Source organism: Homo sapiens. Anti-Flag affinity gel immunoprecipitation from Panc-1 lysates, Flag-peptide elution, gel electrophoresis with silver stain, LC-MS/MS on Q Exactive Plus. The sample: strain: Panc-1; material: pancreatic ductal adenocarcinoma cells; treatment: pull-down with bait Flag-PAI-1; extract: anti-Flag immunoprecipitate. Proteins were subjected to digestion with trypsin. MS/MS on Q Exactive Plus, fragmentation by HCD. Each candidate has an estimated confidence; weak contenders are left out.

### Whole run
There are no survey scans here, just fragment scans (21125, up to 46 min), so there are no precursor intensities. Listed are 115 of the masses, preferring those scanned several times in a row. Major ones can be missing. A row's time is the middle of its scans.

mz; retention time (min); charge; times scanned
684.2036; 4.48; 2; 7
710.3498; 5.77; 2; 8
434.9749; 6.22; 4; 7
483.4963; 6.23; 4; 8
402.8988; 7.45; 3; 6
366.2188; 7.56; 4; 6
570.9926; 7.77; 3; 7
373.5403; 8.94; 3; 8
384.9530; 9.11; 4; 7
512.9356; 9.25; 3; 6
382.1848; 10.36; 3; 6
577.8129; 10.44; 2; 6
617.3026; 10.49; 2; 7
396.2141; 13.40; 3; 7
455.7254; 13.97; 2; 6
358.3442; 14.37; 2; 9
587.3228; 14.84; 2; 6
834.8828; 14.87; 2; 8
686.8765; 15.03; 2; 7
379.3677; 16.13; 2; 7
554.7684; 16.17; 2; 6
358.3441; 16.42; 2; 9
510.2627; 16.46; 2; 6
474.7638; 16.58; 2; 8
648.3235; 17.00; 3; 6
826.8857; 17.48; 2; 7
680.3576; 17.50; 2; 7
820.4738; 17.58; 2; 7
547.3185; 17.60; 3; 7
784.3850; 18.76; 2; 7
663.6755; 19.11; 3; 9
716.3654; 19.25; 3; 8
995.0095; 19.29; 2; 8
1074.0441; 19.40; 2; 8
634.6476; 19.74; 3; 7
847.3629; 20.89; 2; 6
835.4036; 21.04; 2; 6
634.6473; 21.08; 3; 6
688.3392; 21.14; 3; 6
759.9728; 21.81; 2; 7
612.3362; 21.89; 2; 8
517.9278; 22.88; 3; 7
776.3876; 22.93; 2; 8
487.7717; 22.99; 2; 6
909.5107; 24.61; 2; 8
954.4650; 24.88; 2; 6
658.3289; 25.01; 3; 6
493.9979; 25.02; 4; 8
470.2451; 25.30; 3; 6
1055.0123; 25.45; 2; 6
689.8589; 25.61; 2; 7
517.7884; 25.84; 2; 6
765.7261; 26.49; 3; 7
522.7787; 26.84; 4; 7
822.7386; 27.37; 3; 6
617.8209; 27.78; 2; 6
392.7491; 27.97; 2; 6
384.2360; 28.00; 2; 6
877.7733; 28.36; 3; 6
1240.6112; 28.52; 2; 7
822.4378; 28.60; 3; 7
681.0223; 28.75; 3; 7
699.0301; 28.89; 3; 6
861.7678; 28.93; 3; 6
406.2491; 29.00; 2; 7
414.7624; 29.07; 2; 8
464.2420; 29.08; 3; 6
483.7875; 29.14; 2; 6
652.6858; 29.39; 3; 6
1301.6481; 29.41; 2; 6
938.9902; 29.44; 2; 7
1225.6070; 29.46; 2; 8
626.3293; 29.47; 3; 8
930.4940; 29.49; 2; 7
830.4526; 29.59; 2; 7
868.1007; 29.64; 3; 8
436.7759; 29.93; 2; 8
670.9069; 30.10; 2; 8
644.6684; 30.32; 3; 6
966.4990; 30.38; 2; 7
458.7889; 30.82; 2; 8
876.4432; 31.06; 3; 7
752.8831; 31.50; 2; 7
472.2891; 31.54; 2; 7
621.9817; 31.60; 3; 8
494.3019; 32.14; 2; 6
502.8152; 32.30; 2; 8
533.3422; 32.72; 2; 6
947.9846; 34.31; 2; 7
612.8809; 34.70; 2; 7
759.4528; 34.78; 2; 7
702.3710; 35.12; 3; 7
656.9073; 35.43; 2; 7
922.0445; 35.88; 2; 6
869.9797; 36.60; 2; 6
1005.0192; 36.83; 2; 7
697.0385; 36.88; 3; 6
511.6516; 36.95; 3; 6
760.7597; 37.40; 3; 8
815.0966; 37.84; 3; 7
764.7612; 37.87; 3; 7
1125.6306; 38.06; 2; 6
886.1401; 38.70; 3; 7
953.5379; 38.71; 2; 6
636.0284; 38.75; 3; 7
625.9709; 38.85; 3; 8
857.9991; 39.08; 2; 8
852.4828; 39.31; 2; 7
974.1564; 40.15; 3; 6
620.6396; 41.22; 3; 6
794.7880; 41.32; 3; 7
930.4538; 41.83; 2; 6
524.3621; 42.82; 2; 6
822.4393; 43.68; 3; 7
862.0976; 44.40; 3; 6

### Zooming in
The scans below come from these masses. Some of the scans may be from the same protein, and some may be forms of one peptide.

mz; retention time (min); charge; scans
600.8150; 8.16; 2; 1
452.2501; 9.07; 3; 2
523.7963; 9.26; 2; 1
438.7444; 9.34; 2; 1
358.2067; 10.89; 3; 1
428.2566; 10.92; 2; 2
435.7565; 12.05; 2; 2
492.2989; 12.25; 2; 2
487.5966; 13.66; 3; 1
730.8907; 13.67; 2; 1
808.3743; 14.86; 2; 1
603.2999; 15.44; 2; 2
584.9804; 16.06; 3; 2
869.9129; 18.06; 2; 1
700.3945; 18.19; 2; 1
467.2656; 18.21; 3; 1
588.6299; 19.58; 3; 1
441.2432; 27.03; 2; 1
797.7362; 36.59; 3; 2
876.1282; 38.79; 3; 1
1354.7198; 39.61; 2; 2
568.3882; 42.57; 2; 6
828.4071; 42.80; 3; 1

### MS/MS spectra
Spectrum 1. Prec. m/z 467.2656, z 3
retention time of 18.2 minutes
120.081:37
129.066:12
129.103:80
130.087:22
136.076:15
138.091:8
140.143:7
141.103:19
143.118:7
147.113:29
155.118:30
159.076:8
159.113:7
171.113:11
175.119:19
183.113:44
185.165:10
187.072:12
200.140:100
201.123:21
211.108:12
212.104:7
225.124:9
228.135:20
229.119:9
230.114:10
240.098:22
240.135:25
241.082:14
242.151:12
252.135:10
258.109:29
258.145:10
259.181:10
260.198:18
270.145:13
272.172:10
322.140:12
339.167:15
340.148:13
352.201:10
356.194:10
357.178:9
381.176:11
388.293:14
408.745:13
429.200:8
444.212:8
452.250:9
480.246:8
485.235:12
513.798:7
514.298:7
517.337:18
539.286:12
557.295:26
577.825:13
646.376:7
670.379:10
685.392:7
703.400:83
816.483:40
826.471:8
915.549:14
Peptide: NLQEVLGEEKLK, 99%
Source protein: Tyrosine--tRNA ligase, cytoplasmic (YARS1, P54577)
Fragment ions:
147.113,y1
260.198,y2
388.293,y3
517.337,y4
646.376,y5
703.400,y6
352.201,y6(2+)
816.483,y7
408.745,y7(2+)
915.549,y8
228.135,b2
356.194,b3
485.235,b4
129.103,y1-18
130.087,y1-17
685.392,y6-18
513.798,y9-18(2+)
577.825,y10-18(2+)
211.108,b2-17
339.167,b3-17
200.140,a2
143.118,internal-LG-28
159.076,internal-GE-28
171.113,internal-LG
187.072,internal-GE
201.123,internal-EV-28
229.119,internal-EV
230.114,internal-QE-28
240.098,internal-QE-18
240.135,internal-EK-18
242.151,internal-LQ
258.109,internal-QE
258.145,internal-EK
357.178,internal-QEV
429.200,internal-LGEE
444.212,internal-GEEK
514.298,y9-18(2+) isotope

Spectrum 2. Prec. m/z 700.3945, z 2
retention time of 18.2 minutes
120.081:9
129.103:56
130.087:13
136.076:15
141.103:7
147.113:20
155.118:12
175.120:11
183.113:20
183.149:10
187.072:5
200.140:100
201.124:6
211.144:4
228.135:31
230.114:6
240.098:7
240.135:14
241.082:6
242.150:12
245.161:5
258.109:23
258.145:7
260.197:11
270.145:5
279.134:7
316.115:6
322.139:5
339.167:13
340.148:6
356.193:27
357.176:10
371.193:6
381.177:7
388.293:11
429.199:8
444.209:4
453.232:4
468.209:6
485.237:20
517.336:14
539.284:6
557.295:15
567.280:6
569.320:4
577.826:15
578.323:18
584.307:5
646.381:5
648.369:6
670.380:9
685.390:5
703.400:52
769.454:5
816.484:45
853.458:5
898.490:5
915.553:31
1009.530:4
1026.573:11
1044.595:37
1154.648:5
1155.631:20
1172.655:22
Same neutral mass as scan 1, in a different charge state and at about the same time. Recurring here: scan 1's y1, y2, y3, y4, y5, y6, y7 and y8.
Peptide: NLQEVLGEEKLK, 99%
Source protein: Tyrosine--tRNA ligase, cytoplasmic (YARS1, P54577)
Fragment ions:
147.113,y1
260.197,y2
388.293,y3
517.336,y4
646.381,y5
703.400,y6
816.484,y7
915.553,y8
1044.595,y9
1172.655,y10
228.135,b2
356.193,b3
485.237,b4
584.307,b5
129.103,y1-18
130.087,y1-17
685.390,y6-18
1154.648,y10-18
1155.631,y10-17
577.826,y10-18(2+)
578.323,y10-17(2+)
339.167,b3-17
468.209,b4-17
567.280,b5-17
200.140,a2
187.072,internal-GE
230.114,internal-QE-28
240.098,internal-QE-18
240.135,internal-EK-18
242.150,internal-LQ
258.109,internal-QE
258.145,internal-EK
316.115,internal-GEE
357.176,internal-QEV
371.193,internal-LQE
429.199,internal-LGEE
444.209,internal-GEEK

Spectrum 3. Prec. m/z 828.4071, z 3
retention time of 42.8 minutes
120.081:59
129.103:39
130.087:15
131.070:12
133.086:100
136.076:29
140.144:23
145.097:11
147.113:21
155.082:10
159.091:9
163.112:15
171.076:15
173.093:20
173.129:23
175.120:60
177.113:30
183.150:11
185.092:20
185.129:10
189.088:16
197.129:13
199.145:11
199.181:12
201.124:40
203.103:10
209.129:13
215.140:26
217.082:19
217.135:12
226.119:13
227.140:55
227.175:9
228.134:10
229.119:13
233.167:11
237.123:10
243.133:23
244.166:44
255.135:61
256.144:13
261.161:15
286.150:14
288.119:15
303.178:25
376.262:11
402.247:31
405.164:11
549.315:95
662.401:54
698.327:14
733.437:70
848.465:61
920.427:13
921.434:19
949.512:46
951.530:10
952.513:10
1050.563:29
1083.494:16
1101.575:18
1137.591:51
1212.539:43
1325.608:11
Peptide: none found

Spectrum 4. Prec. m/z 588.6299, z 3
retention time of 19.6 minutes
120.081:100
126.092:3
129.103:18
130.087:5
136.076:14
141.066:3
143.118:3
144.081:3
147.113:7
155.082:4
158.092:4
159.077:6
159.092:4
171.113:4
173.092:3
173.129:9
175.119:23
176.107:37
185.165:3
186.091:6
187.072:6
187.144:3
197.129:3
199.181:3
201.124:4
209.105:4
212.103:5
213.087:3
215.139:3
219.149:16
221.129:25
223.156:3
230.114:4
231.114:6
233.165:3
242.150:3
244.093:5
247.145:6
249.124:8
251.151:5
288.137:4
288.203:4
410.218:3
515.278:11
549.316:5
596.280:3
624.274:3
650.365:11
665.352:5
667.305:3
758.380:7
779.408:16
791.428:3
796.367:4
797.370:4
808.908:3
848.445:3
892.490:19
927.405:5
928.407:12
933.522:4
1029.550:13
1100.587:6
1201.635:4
Peptide: FTGEGATAHLETGGFIR, 99%
Source protein: Choline dehydrogenase, mitochondrial (CHDH, Q8NE62)
Fragment ions:
175.119,y1
288.203,y2
549.316,y5
650.365,y6
779.408,y7
892.490,y8
1029.550,y9
515.278,y9(2+)
1100.587,y10
1201.635,y11
665.352,y13(2+)
758.380,y15(2+)
808.908,y16(2+)
249.124,b2
158.092,y1-17
231.114,b2-18
288.137,b3-18
221.129,a2
141.066,internal-TG-18
155.082,internal-AT-18
159.077,internal-TG
173.092,internal-AT
187.072,internal-GE
209.105,internal-AH
212.103,internal-GAT-18
223.156,internal-HL-28
230.114,internal-GAT
244.093,internal-GEG
251.151,internal-HL
120.081,imm F

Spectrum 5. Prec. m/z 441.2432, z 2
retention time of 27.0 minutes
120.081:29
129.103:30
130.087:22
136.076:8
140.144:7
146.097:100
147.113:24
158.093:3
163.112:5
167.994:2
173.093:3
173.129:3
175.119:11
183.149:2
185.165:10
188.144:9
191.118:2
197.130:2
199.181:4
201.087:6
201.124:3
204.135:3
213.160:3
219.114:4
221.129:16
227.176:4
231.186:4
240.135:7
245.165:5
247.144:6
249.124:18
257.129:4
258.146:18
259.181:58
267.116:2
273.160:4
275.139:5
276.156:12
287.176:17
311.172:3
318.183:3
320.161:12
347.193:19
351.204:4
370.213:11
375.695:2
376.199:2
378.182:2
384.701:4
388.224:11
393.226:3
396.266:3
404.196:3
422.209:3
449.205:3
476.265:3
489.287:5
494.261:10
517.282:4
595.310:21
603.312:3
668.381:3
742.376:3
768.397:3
Peptide: (+26.02)-IFTFAEK, 85%; else something else, 15%
Source protein: Tyrosine--tRNA ligase, cytoplasmic (YARS1, P54577)
Fragment ions:
147.113,y1
276.156,y2
347.193,y3
494.261,y4
595.310,y5
742.376,y6
287.176,b2
388.224,b3
129.103,y1-18
130.087,y1-17
258.146,y2-18
370.213,b3-18
517.282,b4-18
259.181,a2
173.093,internal-AE-28
191.118,internal-FA-28
201.087,internal-AE
219.114,internal-FA
221.129,internal-FT-28
249.124,internal-FT
320.161,internal-TFA
449.205,internal-TFAE
120.081,imm F

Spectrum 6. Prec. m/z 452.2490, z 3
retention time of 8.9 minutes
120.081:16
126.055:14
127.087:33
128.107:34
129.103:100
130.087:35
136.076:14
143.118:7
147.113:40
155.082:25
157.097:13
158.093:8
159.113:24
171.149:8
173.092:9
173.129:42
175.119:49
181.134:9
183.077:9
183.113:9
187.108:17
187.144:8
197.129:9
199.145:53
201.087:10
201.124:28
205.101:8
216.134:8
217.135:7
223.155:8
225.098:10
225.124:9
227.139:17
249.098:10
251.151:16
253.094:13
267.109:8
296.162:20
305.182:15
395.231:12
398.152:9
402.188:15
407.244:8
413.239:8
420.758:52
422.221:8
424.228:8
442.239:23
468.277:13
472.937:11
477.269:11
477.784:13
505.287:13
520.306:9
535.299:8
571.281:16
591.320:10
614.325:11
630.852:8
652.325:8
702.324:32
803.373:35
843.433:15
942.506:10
Peptide: (+26.02)-LSSVVTQHDSKK, 65%; else something else, 35%
Source protein: Tyrosine--tRNA ligase, cytoplasmic (YARS1, P54577), if the peptide is right
Fragment ions:
147.113,y1
477.269,y4
614.325,y5
843.433,y7
422.221,y7(2+)
942.506,y8
227.139,b2
413.239,b4
129.103,y1-18
130.087,y1-17
296.162,b3-18
395.231,b4-18
199.145,a2

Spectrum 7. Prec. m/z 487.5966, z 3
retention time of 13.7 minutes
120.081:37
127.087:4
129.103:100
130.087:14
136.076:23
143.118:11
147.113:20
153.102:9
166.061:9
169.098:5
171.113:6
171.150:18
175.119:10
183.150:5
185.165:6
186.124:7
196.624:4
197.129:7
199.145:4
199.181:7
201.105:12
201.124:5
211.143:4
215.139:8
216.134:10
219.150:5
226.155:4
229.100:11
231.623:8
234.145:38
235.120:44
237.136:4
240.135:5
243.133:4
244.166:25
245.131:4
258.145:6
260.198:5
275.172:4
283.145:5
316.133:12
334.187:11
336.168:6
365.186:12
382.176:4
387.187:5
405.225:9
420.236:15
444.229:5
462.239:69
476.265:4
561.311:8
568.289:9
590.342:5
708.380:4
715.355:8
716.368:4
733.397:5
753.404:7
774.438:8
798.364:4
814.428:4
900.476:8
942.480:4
Peptide: GKPHVAYFVPMSK, 99%
Source protein: Tyrosine--tRNA ligase, cytoplasmic (YARS1, P54577)
Fragment ions:
147.113,y1
234.145,y2
365.186,y3
462.239,y4
231.623,y4(2+)
561.311,y5
708.380,y6
942.480,y8
186.124,b2
420.236,b4
590.342,b6
753.404,b7
900.476,b8
129.103,y1-18
130.087,y1-17
216.134,y2-18
444.229,y4-18
169.098,b2-17
143.118,internal-VA-28
171.113,internal-VA
197.129,internal-VP
201.105,internal-PM-28
226.155,internal-KP
229.100,internal-PM
235.120,internal-PH
237.136,internal-HV
316.133,internal-PMS
334.187,internal-PHV
382.176,internal-AYF
405.225,internal-PHVA
568.289,internal-PHVAY
715.355,internal-PHVAYF
120.081,imm F
136.076,imm Y

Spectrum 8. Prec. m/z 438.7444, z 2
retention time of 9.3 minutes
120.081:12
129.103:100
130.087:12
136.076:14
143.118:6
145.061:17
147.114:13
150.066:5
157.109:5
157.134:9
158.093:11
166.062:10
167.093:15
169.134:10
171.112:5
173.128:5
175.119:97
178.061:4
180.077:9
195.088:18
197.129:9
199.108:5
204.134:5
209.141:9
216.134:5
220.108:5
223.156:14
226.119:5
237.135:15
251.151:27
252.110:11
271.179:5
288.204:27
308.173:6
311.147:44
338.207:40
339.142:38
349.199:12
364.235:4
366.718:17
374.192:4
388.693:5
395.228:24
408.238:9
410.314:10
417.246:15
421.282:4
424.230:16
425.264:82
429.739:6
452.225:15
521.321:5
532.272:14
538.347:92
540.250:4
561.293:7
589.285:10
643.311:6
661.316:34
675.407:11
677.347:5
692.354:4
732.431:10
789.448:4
Peptide: SGGHLHLR, 99%
Source protein: Growth/differentiation factor 15 (GDF15, Q99988)
Fragment ions:
175.119,y1
288.204,y2
425.264,y3
538.347,y4
675.407,y5
338.207,y5(2+)
732.431,y6
366.718,y6(2+)
789.448,y7
395.228,y7(2+)
145.061,b2
339.142,b4
452.225,b5
589.285,b6
157.109,y1-18
158.093,y1-17
271.179,y2-17
408.238,y3-17
521.321,y4-17
311.147,a4
424.230,a5
561.293,a6
429.739,prec-18(2+)
167.093,internal-GH-28
195.088,internal-GH
223.156,internal-HL-28
251.151,internal-HL
252.110,internal-GGH
308.173,internal-GHL
364.235,internal-LHL

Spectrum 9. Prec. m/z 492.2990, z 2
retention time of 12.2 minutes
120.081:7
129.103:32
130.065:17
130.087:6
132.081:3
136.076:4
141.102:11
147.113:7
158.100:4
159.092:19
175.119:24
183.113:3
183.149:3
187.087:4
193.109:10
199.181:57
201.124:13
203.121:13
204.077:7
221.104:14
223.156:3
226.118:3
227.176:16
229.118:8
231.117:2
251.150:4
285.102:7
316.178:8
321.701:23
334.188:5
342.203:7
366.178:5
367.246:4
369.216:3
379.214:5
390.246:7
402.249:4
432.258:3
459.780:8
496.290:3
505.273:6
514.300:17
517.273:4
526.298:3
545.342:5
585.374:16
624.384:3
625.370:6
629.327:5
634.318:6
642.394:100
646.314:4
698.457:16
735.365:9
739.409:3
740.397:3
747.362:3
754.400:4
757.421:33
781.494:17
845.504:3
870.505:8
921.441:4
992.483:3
Peptide: LLDPIREK, 99%
Source protein: Tyrosine--tRNA ligase, cytoplasmic (YARS1, P54577)
Fragment ions:
147.113,y1
432.258,y3
545.342,y4
642.394,y5
321.701,y5(2+)
757.421,y6
379.214,y6(2+)
870.505,y7
227.176,b2
342.203,b3
129.103,y1-18
130.087,y1-17
624.384,y5-18
625.370,y5-17
739.409,y6-18
740.397,y6-17
199.181,a2
201.124,internal-LD-28
229.118,internal-LD
367.246,internal-PIR
496.290,internal-PIRE

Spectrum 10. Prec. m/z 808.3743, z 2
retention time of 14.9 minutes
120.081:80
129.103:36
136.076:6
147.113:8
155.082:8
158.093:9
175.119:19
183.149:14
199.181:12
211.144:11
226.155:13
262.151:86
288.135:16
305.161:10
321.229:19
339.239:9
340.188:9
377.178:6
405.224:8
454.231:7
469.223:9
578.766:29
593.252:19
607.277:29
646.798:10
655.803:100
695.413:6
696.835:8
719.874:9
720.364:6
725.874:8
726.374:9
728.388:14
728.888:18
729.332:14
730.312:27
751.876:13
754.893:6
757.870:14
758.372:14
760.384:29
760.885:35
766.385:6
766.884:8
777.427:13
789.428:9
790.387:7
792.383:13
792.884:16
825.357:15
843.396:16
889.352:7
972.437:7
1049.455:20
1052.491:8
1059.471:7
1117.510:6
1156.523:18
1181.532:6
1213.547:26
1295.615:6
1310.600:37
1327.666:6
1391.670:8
Peptide: ASFPGPSELHSEDSR, 99%
Source protein: Growth/differentiation factor 15 (GDF15, Q99988)
Fragment ions:
175.119,y1
262.151,y2
377.178,y3
593.252,y5
730.312,y6
843.396,y7
972.437,y8
1059.471,y9
1156.523,y10
578.766,y10(2+)
1213.547,y11
607.277,y11(2+)
1310.600,y12
655.803,y12(2+)
729.332,y13(2+)
158.093,y1-17
646.798,y12-18(2+)
288.135,b3-18
155.082,internal-PG
120.081,imm F

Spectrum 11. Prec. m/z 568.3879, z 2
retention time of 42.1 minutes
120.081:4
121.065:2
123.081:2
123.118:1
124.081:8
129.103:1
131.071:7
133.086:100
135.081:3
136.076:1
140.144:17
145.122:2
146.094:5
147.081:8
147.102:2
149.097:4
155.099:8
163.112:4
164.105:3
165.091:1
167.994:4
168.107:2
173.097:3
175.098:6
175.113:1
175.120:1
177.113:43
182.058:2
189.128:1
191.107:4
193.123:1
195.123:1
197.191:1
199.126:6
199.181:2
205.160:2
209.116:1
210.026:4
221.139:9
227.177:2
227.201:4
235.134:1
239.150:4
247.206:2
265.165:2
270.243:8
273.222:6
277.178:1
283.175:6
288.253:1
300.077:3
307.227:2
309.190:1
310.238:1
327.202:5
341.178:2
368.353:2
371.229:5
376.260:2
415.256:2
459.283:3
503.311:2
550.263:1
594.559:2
Peptide: none found

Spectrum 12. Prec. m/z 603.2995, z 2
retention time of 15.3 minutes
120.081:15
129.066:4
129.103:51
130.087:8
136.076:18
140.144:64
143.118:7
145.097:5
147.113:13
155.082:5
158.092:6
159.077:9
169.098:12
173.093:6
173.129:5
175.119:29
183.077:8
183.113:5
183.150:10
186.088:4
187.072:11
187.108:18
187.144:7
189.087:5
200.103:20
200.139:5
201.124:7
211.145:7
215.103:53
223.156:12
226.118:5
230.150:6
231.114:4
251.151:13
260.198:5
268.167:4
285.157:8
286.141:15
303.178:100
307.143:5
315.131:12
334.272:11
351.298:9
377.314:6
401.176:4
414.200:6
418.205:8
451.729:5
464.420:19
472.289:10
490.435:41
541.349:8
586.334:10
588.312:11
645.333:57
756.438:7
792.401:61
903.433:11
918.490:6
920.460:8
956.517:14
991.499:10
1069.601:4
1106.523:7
Peptide: VDAQFGGIDQR, 99%
Source protein: Tyrosine--tRNA ligase, cytoplasmic (YARS1, P54577)
Fragment ions:
175.119,y1
303.178,y2
418.205,y3
588.312,y5
645.333,y6
792.401,y7
920.460,y8
991.499,y9
1106.523,y10
215.103,b2
286.141,b3
414.200,b4
158.092,y1-17
401.176,y3-17
451.729,y8-18(2+)
187.108,a2
159.077,internal-DA-28
187.072,internal-DA
200.103,internal-AQ
315.131,internal-DAQ
120.081,imm F

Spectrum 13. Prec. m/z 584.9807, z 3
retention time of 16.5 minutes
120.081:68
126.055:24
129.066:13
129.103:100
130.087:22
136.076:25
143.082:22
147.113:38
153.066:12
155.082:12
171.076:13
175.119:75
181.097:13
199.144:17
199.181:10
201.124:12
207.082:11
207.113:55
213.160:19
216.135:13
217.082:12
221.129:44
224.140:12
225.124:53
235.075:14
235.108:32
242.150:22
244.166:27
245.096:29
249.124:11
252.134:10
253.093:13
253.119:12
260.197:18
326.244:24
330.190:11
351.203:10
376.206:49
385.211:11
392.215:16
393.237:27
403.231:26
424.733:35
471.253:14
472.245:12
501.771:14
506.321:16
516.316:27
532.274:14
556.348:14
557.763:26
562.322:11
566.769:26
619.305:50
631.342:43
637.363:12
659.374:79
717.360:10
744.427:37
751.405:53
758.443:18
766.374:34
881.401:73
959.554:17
Peptide: RVHLMNPM(+15.99)VPGLTGSK, 99%
Source protein: Tyrosine--tRNA ligase, cytoplasmic (YARS1, P54577)
Fragment ions:
147.113,y1
392.215,y4
562.322,y6
659.374,y7
330.190,y7(2+)
758.443,y8
501.771,y10(2+)
393.237,b3
506.321,b4
637.363,b5
751.405,b6
376.206,b6(2+)
424.733,b7(2+)
129.103,y1-18
130.087,y1-17
216.135,y2-18
Probable co-eluting peptide: M(+15.99)SSSEEESKIDLLDR [z=3] - y1 175.119, b2 235.075, y3 403.231, y4 516.316, y5 631.342, y6 744.427, y8 959.554

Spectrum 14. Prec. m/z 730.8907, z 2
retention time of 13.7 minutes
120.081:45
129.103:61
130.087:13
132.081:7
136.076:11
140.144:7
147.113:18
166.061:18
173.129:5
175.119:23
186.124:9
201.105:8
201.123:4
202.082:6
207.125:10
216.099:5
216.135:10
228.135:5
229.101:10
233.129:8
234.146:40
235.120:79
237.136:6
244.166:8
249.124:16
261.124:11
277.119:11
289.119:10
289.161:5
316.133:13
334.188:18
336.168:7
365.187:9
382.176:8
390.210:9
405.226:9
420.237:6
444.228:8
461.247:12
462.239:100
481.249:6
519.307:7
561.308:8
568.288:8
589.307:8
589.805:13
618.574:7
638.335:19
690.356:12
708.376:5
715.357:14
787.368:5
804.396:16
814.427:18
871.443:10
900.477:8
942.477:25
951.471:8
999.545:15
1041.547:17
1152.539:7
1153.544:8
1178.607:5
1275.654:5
The same neutral mass as scan 7, in a different charge state and at about the same time. Shared peaks include scan 7's b8, y1, y2, y3, y4, y5, y6 and y8.
Peptide: GKPHVAYFVPMSK, 99%
Source protein: Tyrosine--tRNA ligase, cytoplasmic (YARS1, P54577)
Fragment ions:
147.113,y1
234.146,y2
365.187,y3
462.239,y4
561.308,y5
708.376,y6
871.443,y7
942.477,y8
1041.547,y9
1178.607,y10
589.805,y10(2+)
1275.654,y11
638.335,y11(2+)
186.124,b2
420.237,b4
519.307,b5
900.477,b8
999.545,b9
129.103,y1-18
130.087,y1-17
216.135,y2-18
444.228,y4-18
201.105,internal-PM-28
207.125,internal-PH-28
229.101,internal-PM
235.120,internal-PH
237.136,internal-HV
316.133,internal-PMS
334.188,internal-PHV
382.176,internal-AYF
405.226,internal-PHVA
481.249,internal-VAYF
568.288,internal-PHVAY
715.357,internal-PHVAYF
120.081,imm F
136.076,imm Y

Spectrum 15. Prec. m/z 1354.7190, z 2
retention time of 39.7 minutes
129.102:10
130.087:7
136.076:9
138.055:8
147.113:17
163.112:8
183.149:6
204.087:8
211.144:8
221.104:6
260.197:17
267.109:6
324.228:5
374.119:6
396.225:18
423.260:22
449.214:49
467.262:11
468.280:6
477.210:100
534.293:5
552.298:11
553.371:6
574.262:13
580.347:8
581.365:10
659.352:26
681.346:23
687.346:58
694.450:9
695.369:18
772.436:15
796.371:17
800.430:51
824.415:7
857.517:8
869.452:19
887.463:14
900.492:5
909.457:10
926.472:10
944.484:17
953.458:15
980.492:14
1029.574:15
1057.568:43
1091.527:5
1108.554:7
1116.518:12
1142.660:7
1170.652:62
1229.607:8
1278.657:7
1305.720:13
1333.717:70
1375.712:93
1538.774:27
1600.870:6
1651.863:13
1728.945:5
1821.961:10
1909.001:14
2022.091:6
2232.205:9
Peptide: (-17.03)-QVEHPLLSGLLYPGLQALDEEYLK, 99%
Source protein: Tyrosine--tRNA ligase, cytoplasmic (YARS1, P54577)
Fragment ions:
147.113,y1
260.197,y2
423.260,y3
552.298,y4
681.346,y5
796.371,y6
909.457,y7
980.492,y8
1108.554,y9
1278.657,y11
1375.712,y12
1538.774,y13
1651.863,y14
1821.961,y16
1909.001,y17
2022.091,y18
2232.205,y20
477.210,b4
574.262,b5
687.346,b6
800.430,b7
887.463,b8
944.484,b9
1057.568,b10
1170.652,b11
1333.717,b12
1600.870,b15
1728.945,b16
900.492,b17(2+)
129.102,y1-18
130.087,y1-17
534.293,y4-18
1091.527,y9-17
869.452,b8-18
926.472,b9-18
449.214,a4
659.352,a6
772.436,a7
1029.574,a10
1142.660,a11
1305.720,a12
183.149,internal-PL-28
211.144,internal-PL
267.109,internal-EH
324.228,internal-PLL
374.119,internal-DEE
396.225,internal-PGLQ
467.262,internal-PGLQA
468.280,internal-PLLSG
580.347,internal-PGLQAL
581.365,internal-PLLSGL
136.076,imm Y

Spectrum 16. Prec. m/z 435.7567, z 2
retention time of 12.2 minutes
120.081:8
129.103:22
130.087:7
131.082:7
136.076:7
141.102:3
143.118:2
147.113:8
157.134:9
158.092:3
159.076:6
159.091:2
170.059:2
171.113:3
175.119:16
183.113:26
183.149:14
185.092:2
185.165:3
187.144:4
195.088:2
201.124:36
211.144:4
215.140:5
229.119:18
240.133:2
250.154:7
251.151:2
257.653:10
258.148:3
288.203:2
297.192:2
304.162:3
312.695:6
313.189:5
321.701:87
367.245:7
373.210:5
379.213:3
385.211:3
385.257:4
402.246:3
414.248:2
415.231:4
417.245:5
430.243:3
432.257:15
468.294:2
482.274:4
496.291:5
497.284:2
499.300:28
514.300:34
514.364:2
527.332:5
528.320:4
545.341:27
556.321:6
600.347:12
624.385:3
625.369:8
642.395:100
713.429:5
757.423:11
Relative to scan 9, this peptide measures about 113.08 Da lighter. Shared peaks include scan 9's y1, y3, y4, y5, y5(2+), y6 and y6(2+). Moved by the same mass: that scan's b3 to 229.119 (b2 here).
Peptide: LDPIREK, 99%
Source protein: Tyrosine--tRNA ligase, cytoplasmic (YARS1, P54577)
Fragment ions:
147.113,y1
432.257,y3
545.341,y4
642.395,y5
321.701,y5(2+)
757.423,y6
379.213,y6(2+)
229.119,b2
129.103,y1-18
130.087,y1-17
258.148,y2-18
414.248,y3-18
415.231,y3-17
527.332,y4-18
528.320,y4-17
624.385,y5-18
625.369,y5-17
312.695,y5-18(2+)
313.189,y5-17(2+)
201.124,a2
183.149,internal-PI-28
211.144,internal-PI
367.245,internal-PIR
482.274,internal-DPIR
496.291,internal-PIRE

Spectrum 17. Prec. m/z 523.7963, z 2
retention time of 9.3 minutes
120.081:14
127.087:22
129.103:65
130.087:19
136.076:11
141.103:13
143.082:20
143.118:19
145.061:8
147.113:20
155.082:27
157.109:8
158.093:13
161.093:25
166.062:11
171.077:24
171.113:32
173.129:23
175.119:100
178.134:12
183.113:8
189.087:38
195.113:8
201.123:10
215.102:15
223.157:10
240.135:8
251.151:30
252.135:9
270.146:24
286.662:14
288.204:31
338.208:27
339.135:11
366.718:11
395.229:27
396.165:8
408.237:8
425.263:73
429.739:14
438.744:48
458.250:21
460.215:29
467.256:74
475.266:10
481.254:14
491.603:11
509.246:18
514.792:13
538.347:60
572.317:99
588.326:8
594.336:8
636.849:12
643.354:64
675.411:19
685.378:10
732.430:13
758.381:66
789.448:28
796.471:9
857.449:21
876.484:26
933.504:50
Compared with scan 8, this peptide measures about 170.10 Da heavier. The peaks in common include scan 8's y3, y4, y5, y5(2+), y6, y6(2+), y7 and y7(2+). Moved by the same mass: scan 8's b4 to 509.246 (b6 here).
Peptide: LGSGGHLHLR, 99%
Source protein: Growth/differentiation factor 15 (GDF15, Q99988)
Fragment ions:
175.119,y1
288.204,y2
425.263,y3
538.347,y4
675.411,y5
338.208,y5(2+)
732.430,y6
366.718,y6(2+)
789.448,y7
395.229,y7(2+)
876.484,y8
438.744,y8(2+)
933.504,y9
467.256,y9(2+)
171.113,b2
509.246,b6
157.109,y1-18
158.093,y1-17
408.237,y3-17
429.739,y8-18(2+)
458.250,y9-18(2+)
240.135,b3-18
143.118,a2
481.254,a6
514.792,prec-18(2+)
145.061,internal-GS
223.157,internal-HL-28
251.151,internal-HL
Probable co-eluting peptide: STVDAPTAAGR [z=2] - b2 189.087, y5 475.266, y6 572.317, y7 643.354, y8 758.381, y9 857.449

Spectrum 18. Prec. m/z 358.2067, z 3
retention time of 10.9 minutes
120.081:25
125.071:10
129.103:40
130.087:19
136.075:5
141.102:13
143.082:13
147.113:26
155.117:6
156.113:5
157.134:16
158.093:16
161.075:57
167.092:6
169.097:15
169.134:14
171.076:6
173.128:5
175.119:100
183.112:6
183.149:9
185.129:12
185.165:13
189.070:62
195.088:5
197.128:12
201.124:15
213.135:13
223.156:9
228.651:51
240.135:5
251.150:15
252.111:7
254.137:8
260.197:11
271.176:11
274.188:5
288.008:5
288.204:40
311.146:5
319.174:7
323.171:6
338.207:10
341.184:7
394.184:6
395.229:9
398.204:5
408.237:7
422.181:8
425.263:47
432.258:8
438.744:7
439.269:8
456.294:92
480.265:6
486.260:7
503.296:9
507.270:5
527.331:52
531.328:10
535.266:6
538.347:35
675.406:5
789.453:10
Relative to scan 17, the neutral mass is about 26.02 Da heavier. Recurring here: scan 17's y2, y3, y4, y5, y5(2+), y7, y7(2+) and y8(2+). Moved by the same mass: that scan's b2 to 197.128, b6 to 535.266.
Peptide: (+26.02)-LGSGGHLHLR, 85%; else something else, 15%
Source protein: Growth/differentiation factor 15 (GDF15, Q99988)
Fragment ions:
175.119,y1
288.204,y2
425.263,y3
213.135,y3(2+)
538.347,y4
675.406,y5
338.207,y5(2+)
789.453,y7
395.229,y7(2+)
438.744,y8(2+)
197.128,b2
341.184,b4
398.204,b5
535.266,b6
158.093,y1-17
271.176,y2-17
408.237,y3-17
323.171,b4-18
169.134,a2
507.270,a6
252.111,internal-GGH

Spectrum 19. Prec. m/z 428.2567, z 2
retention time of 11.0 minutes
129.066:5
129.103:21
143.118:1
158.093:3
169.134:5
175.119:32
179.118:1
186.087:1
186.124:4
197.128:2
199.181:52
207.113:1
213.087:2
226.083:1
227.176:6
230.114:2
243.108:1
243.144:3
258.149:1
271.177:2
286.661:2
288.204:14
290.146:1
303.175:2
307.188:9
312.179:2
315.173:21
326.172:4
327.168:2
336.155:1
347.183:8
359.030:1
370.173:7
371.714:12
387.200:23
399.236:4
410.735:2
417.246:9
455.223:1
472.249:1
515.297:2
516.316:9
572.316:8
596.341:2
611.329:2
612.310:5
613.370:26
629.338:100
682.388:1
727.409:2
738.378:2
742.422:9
Peptide: NKPVELR, 98%
Source protein: Netrin receptor UNC5B (UNC5B, Q8IZJ1)
Fragment ions:
175.119,y1
288.204,y2
417.246,y3
516.316,y4
613.370,y5
307.188,y5(2+)
243.144,b2
158.093,y1-17
271.177,y2-17
399.236,y3-18
596.341,y5-17
326.172,internal-PVE

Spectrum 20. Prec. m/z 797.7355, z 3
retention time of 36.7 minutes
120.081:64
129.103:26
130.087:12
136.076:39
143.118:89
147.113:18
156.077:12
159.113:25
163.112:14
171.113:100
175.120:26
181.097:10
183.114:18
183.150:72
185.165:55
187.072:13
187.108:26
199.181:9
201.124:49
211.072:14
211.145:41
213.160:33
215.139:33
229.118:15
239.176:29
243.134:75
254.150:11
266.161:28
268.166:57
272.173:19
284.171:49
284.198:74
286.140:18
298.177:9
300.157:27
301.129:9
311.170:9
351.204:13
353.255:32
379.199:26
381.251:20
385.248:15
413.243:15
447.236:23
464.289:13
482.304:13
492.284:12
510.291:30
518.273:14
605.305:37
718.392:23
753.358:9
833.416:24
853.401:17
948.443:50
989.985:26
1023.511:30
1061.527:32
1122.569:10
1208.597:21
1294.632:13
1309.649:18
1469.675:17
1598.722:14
Peptide: GLLEPLGLEC(+57.02)TFIDDISAYHK, 99%
Source protein: Protein-arginine deiminase type-2 (PADI2, Q9Y2J8)
Fragment ions:
147.113,y1
284.171,y2
447.236,y3
518.273,y4
605.305,y5
718.392,y6
833.416,y7
948.443,y8
1061.527,y9
1208.597,y10
1309.649,y11
1469.675,y12
1598.722,y13
989.985,y17(2+)
171.113,b2
284.198,b3
413.243,b4
510.291,b5
129.103,y1-18
130.087,y1-17
266.161,y2-18
492.284,b5-18
143.118,a2
385.248,a4
183.114,internal-IS-18
183.150,internal-PL-28
201.124,internal-IS
211.145,internal-PL
215.139,internal-LE-28
229.118,internal-ID
243.134,internal-LE
268.166,internal-PLG
300.157,internal-GLE
301.129,internal-YH
381.251,internal-PLGL
120.081,imm F
136.076,imm Y

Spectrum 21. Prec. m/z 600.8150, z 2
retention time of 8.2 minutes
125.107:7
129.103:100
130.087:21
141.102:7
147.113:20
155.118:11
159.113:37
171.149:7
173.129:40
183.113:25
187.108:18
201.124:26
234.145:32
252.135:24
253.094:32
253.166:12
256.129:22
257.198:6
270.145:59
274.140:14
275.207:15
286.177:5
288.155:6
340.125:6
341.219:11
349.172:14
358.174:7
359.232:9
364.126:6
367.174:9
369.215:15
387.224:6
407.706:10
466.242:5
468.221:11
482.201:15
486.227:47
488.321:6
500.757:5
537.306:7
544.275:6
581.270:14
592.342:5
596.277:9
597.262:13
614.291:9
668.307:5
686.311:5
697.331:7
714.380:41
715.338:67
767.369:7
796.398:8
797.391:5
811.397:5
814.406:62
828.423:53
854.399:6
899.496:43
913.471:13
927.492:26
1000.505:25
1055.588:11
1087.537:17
Peptide: LSSVVTQHDSK, 99%
Source protein: Tyrosine--tRNA ligase, cytoplasmic (YARS1, P54577)
Fragment ions:
147.113,y1
234.145,y2
349.172,y3
486.227,y4
614.291,y5
715.338,y6
358.174,y6(2+)
814.406,y7
407.706,y7(2+)
913.471,y8
1000.505,y9
500.757,y9(2+)
1087.537,y10
544.275,y10(2+)
201.124,b2
288.155,b3
387.224,b4
129.103,y1-18
130.087,y1-17
468.221,y4-18
596.277,y5-18
597.262,y5-17
697.331,y6-18
796.398,y7-18
183.113,b2-18
270.145,b3-18
369.215,b4-18
173.129,a2
359.232,a4
159.113,internal-SV-28
187.108,internal-SV
253.094,internal-HD
256.129,internal-SSV-18
274.140,internal-SSV
286.177,internal-SVV
340.125,internal-HDS
367.174,internal-TQH
466.242,internal-VTQH
482.201,internal-TQHD
Probable co-eluting peptide: LRSEIDNVKK [z=2] - y2 275.207, y4 488.321, b6 714.380, b7 828.423, b8 927.492, b9 1055.588

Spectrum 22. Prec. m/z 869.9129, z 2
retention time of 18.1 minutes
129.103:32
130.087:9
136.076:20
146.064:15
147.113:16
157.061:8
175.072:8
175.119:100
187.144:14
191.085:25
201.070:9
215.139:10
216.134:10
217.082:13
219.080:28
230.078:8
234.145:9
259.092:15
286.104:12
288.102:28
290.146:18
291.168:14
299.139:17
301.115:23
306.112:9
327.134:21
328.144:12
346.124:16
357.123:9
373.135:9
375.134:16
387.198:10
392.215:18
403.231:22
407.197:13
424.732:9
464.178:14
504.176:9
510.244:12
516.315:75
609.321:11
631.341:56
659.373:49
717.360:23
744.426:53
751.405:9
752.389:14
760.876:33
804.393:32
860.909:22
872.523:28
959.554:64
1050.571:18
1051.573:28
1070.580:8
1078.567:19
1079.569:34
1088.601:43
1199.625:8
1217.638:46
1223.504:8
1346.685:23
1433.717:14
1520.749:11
Peptide: MSSSEEESKIDLLDR, 99%
Source protein: Tyrosine--tRNA ligase, cytoplasmic (YARS1, P54577)
Fragment ions:
175.119,y1
290.146,y2
403.231,y3
516.315,y4
631.341,y5
744.426,y6
872.523,y7
959.554,y8
1088.601,y9
1217.638,y10
609.321,y10(2+)
1346.685,y11
1433.717,y12
717.360,y12(2+)
1520.749,y13
760.876,y13(2+)
804.393,y14(2+)
219.080,b2
306.112,b3
1223.504,b11
1070.580,y9-18
1199.625,y10-18
201.070,b2-18
288.102,b3-18
375.134,b4-18
504.176,b5-18
191.085,a2
860.909,prec-18(2+)
157.061,internal-SS-18
175.072,internal-SS
216.134,internal-SK
217.082,internal-SE
259.092,internal-EE
346.124,internal-SEE
Probable co-eluting peptide: RVHLMNPMVPGLTGSK [z=2] - y1 147.113, y2 234.145, y3 291.168, y4 392.215, y7 659.373, b6 751.405, b9 1078.567

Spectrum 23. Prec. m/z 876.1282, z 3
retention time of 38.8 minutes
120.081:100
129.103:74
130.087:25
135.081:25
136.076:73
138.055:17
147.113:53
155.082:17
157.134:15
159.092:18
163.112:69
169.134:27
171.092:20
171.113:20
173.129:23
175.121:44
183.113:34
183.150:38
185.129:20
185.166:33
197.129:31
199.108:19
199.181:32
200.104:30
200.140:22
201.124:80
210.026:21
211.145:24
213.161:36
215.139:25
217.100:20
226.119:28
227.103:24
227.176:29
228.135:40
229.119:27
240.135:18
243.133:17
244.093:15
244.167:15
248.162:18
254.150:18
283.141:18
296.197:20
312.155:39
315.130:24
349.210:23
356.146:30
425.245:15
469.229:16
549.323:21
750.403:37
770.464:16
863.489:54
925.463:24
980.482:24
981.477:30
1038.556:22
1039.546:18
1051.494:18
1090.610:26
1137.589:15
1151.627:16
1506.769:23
Peptide: GLGLDDALEPRQASQGM(+15.99)VGQLAARR at M+1, 55%; else something else, 45%
Source protein: RuvB-like 2 (RUVBL2, Q9Y230), if the peptide is right
Fragment ions:
175.121,y1
171.113,b2
228.135,b3
981.477,b10
1137.589,b11
349.210,y6-17(2+)
200.140,a3

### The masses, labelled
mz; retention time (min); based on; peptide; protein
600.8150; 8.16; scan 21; LSSVVTQHDSK; YARS1
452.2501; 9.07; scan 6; (+26.02)-LSSVVTQHDSKK (uncertain); YARS1, if the peptide is right
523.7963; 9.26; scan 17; LGSGGHLHLR; GDF15
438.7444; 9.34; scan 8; SGGHLHLR; GDF15
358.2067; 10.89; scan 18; (+26.02)-LGSGGHLHLR; GDF15
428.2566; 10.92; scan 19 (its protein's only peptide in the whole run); NKPVELR; UNC5B (rests on one peptide)
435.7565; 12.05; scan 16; LDPIREK; YARS1
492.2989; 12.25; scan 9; LLDPIREK; YARS1
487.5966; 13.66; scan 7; GKPHVAYFVPMSK; YARS1
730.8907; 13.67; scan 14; GKPHVAYFVPMSK; YARS1
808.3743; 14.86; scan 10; ASFPGPSELHSEDSR; GDF15
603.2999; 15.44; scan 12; VDAQFGGIDQR; YARS1
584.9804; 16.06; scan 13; RVHLMNPM(+15.99)VPGLTGSK; YARS1
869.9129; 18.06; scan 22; MSSSEEESKIDLLDR; YARS1
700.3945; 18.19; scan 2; NLQEVLGEEKLK; YARS1
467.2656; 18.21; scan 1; NLQEVLGEEKLK; YARS1
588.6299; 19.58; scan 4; FTGEGATAHLETGGFIR; CHDH
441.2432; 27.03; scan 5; (+26.02)-IFTFAEK; YARS1
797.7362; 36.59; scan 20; GLLEPLGLEC(+57.02)TFIDDISAYHK; PADI2
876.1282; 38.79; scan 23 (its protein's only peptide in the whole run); GLGLDDALEPRQASQGM(+15.99)VGQLAARR at M+1 (uncertain); RUVBL2, if the peptide is right (rests on one peptide)
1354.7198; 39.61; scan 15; (-17.03)-QVEHPLLSGLLYPGLQALDEEYLK; YARS1
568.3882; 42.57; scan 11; likely an ethoxylated polymer, one of a series with steps of C2H4O; -
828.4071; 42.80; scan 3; unknown; -

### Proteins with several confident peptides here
- Scans 1, 2, 5, 7, 9, 12, 13, 14, 15, 16, 21 and 22: 10 peptides of Tyrosine--tRNA ligase, cytoplasmic (YARS1, P54577). These scans cover residues 17-28, 46-58, 136-146, 155-189, 191-197, 207-237 and 320-327 of its 528 residues. Scan 6 may belong here too.
- Scans 8, 10, 17 and 18: 3 peptides of Growth/differentiation factor 15 (GDF15, Q99988). These scans cover residues 38-52 and 95-104 of its 308 residues.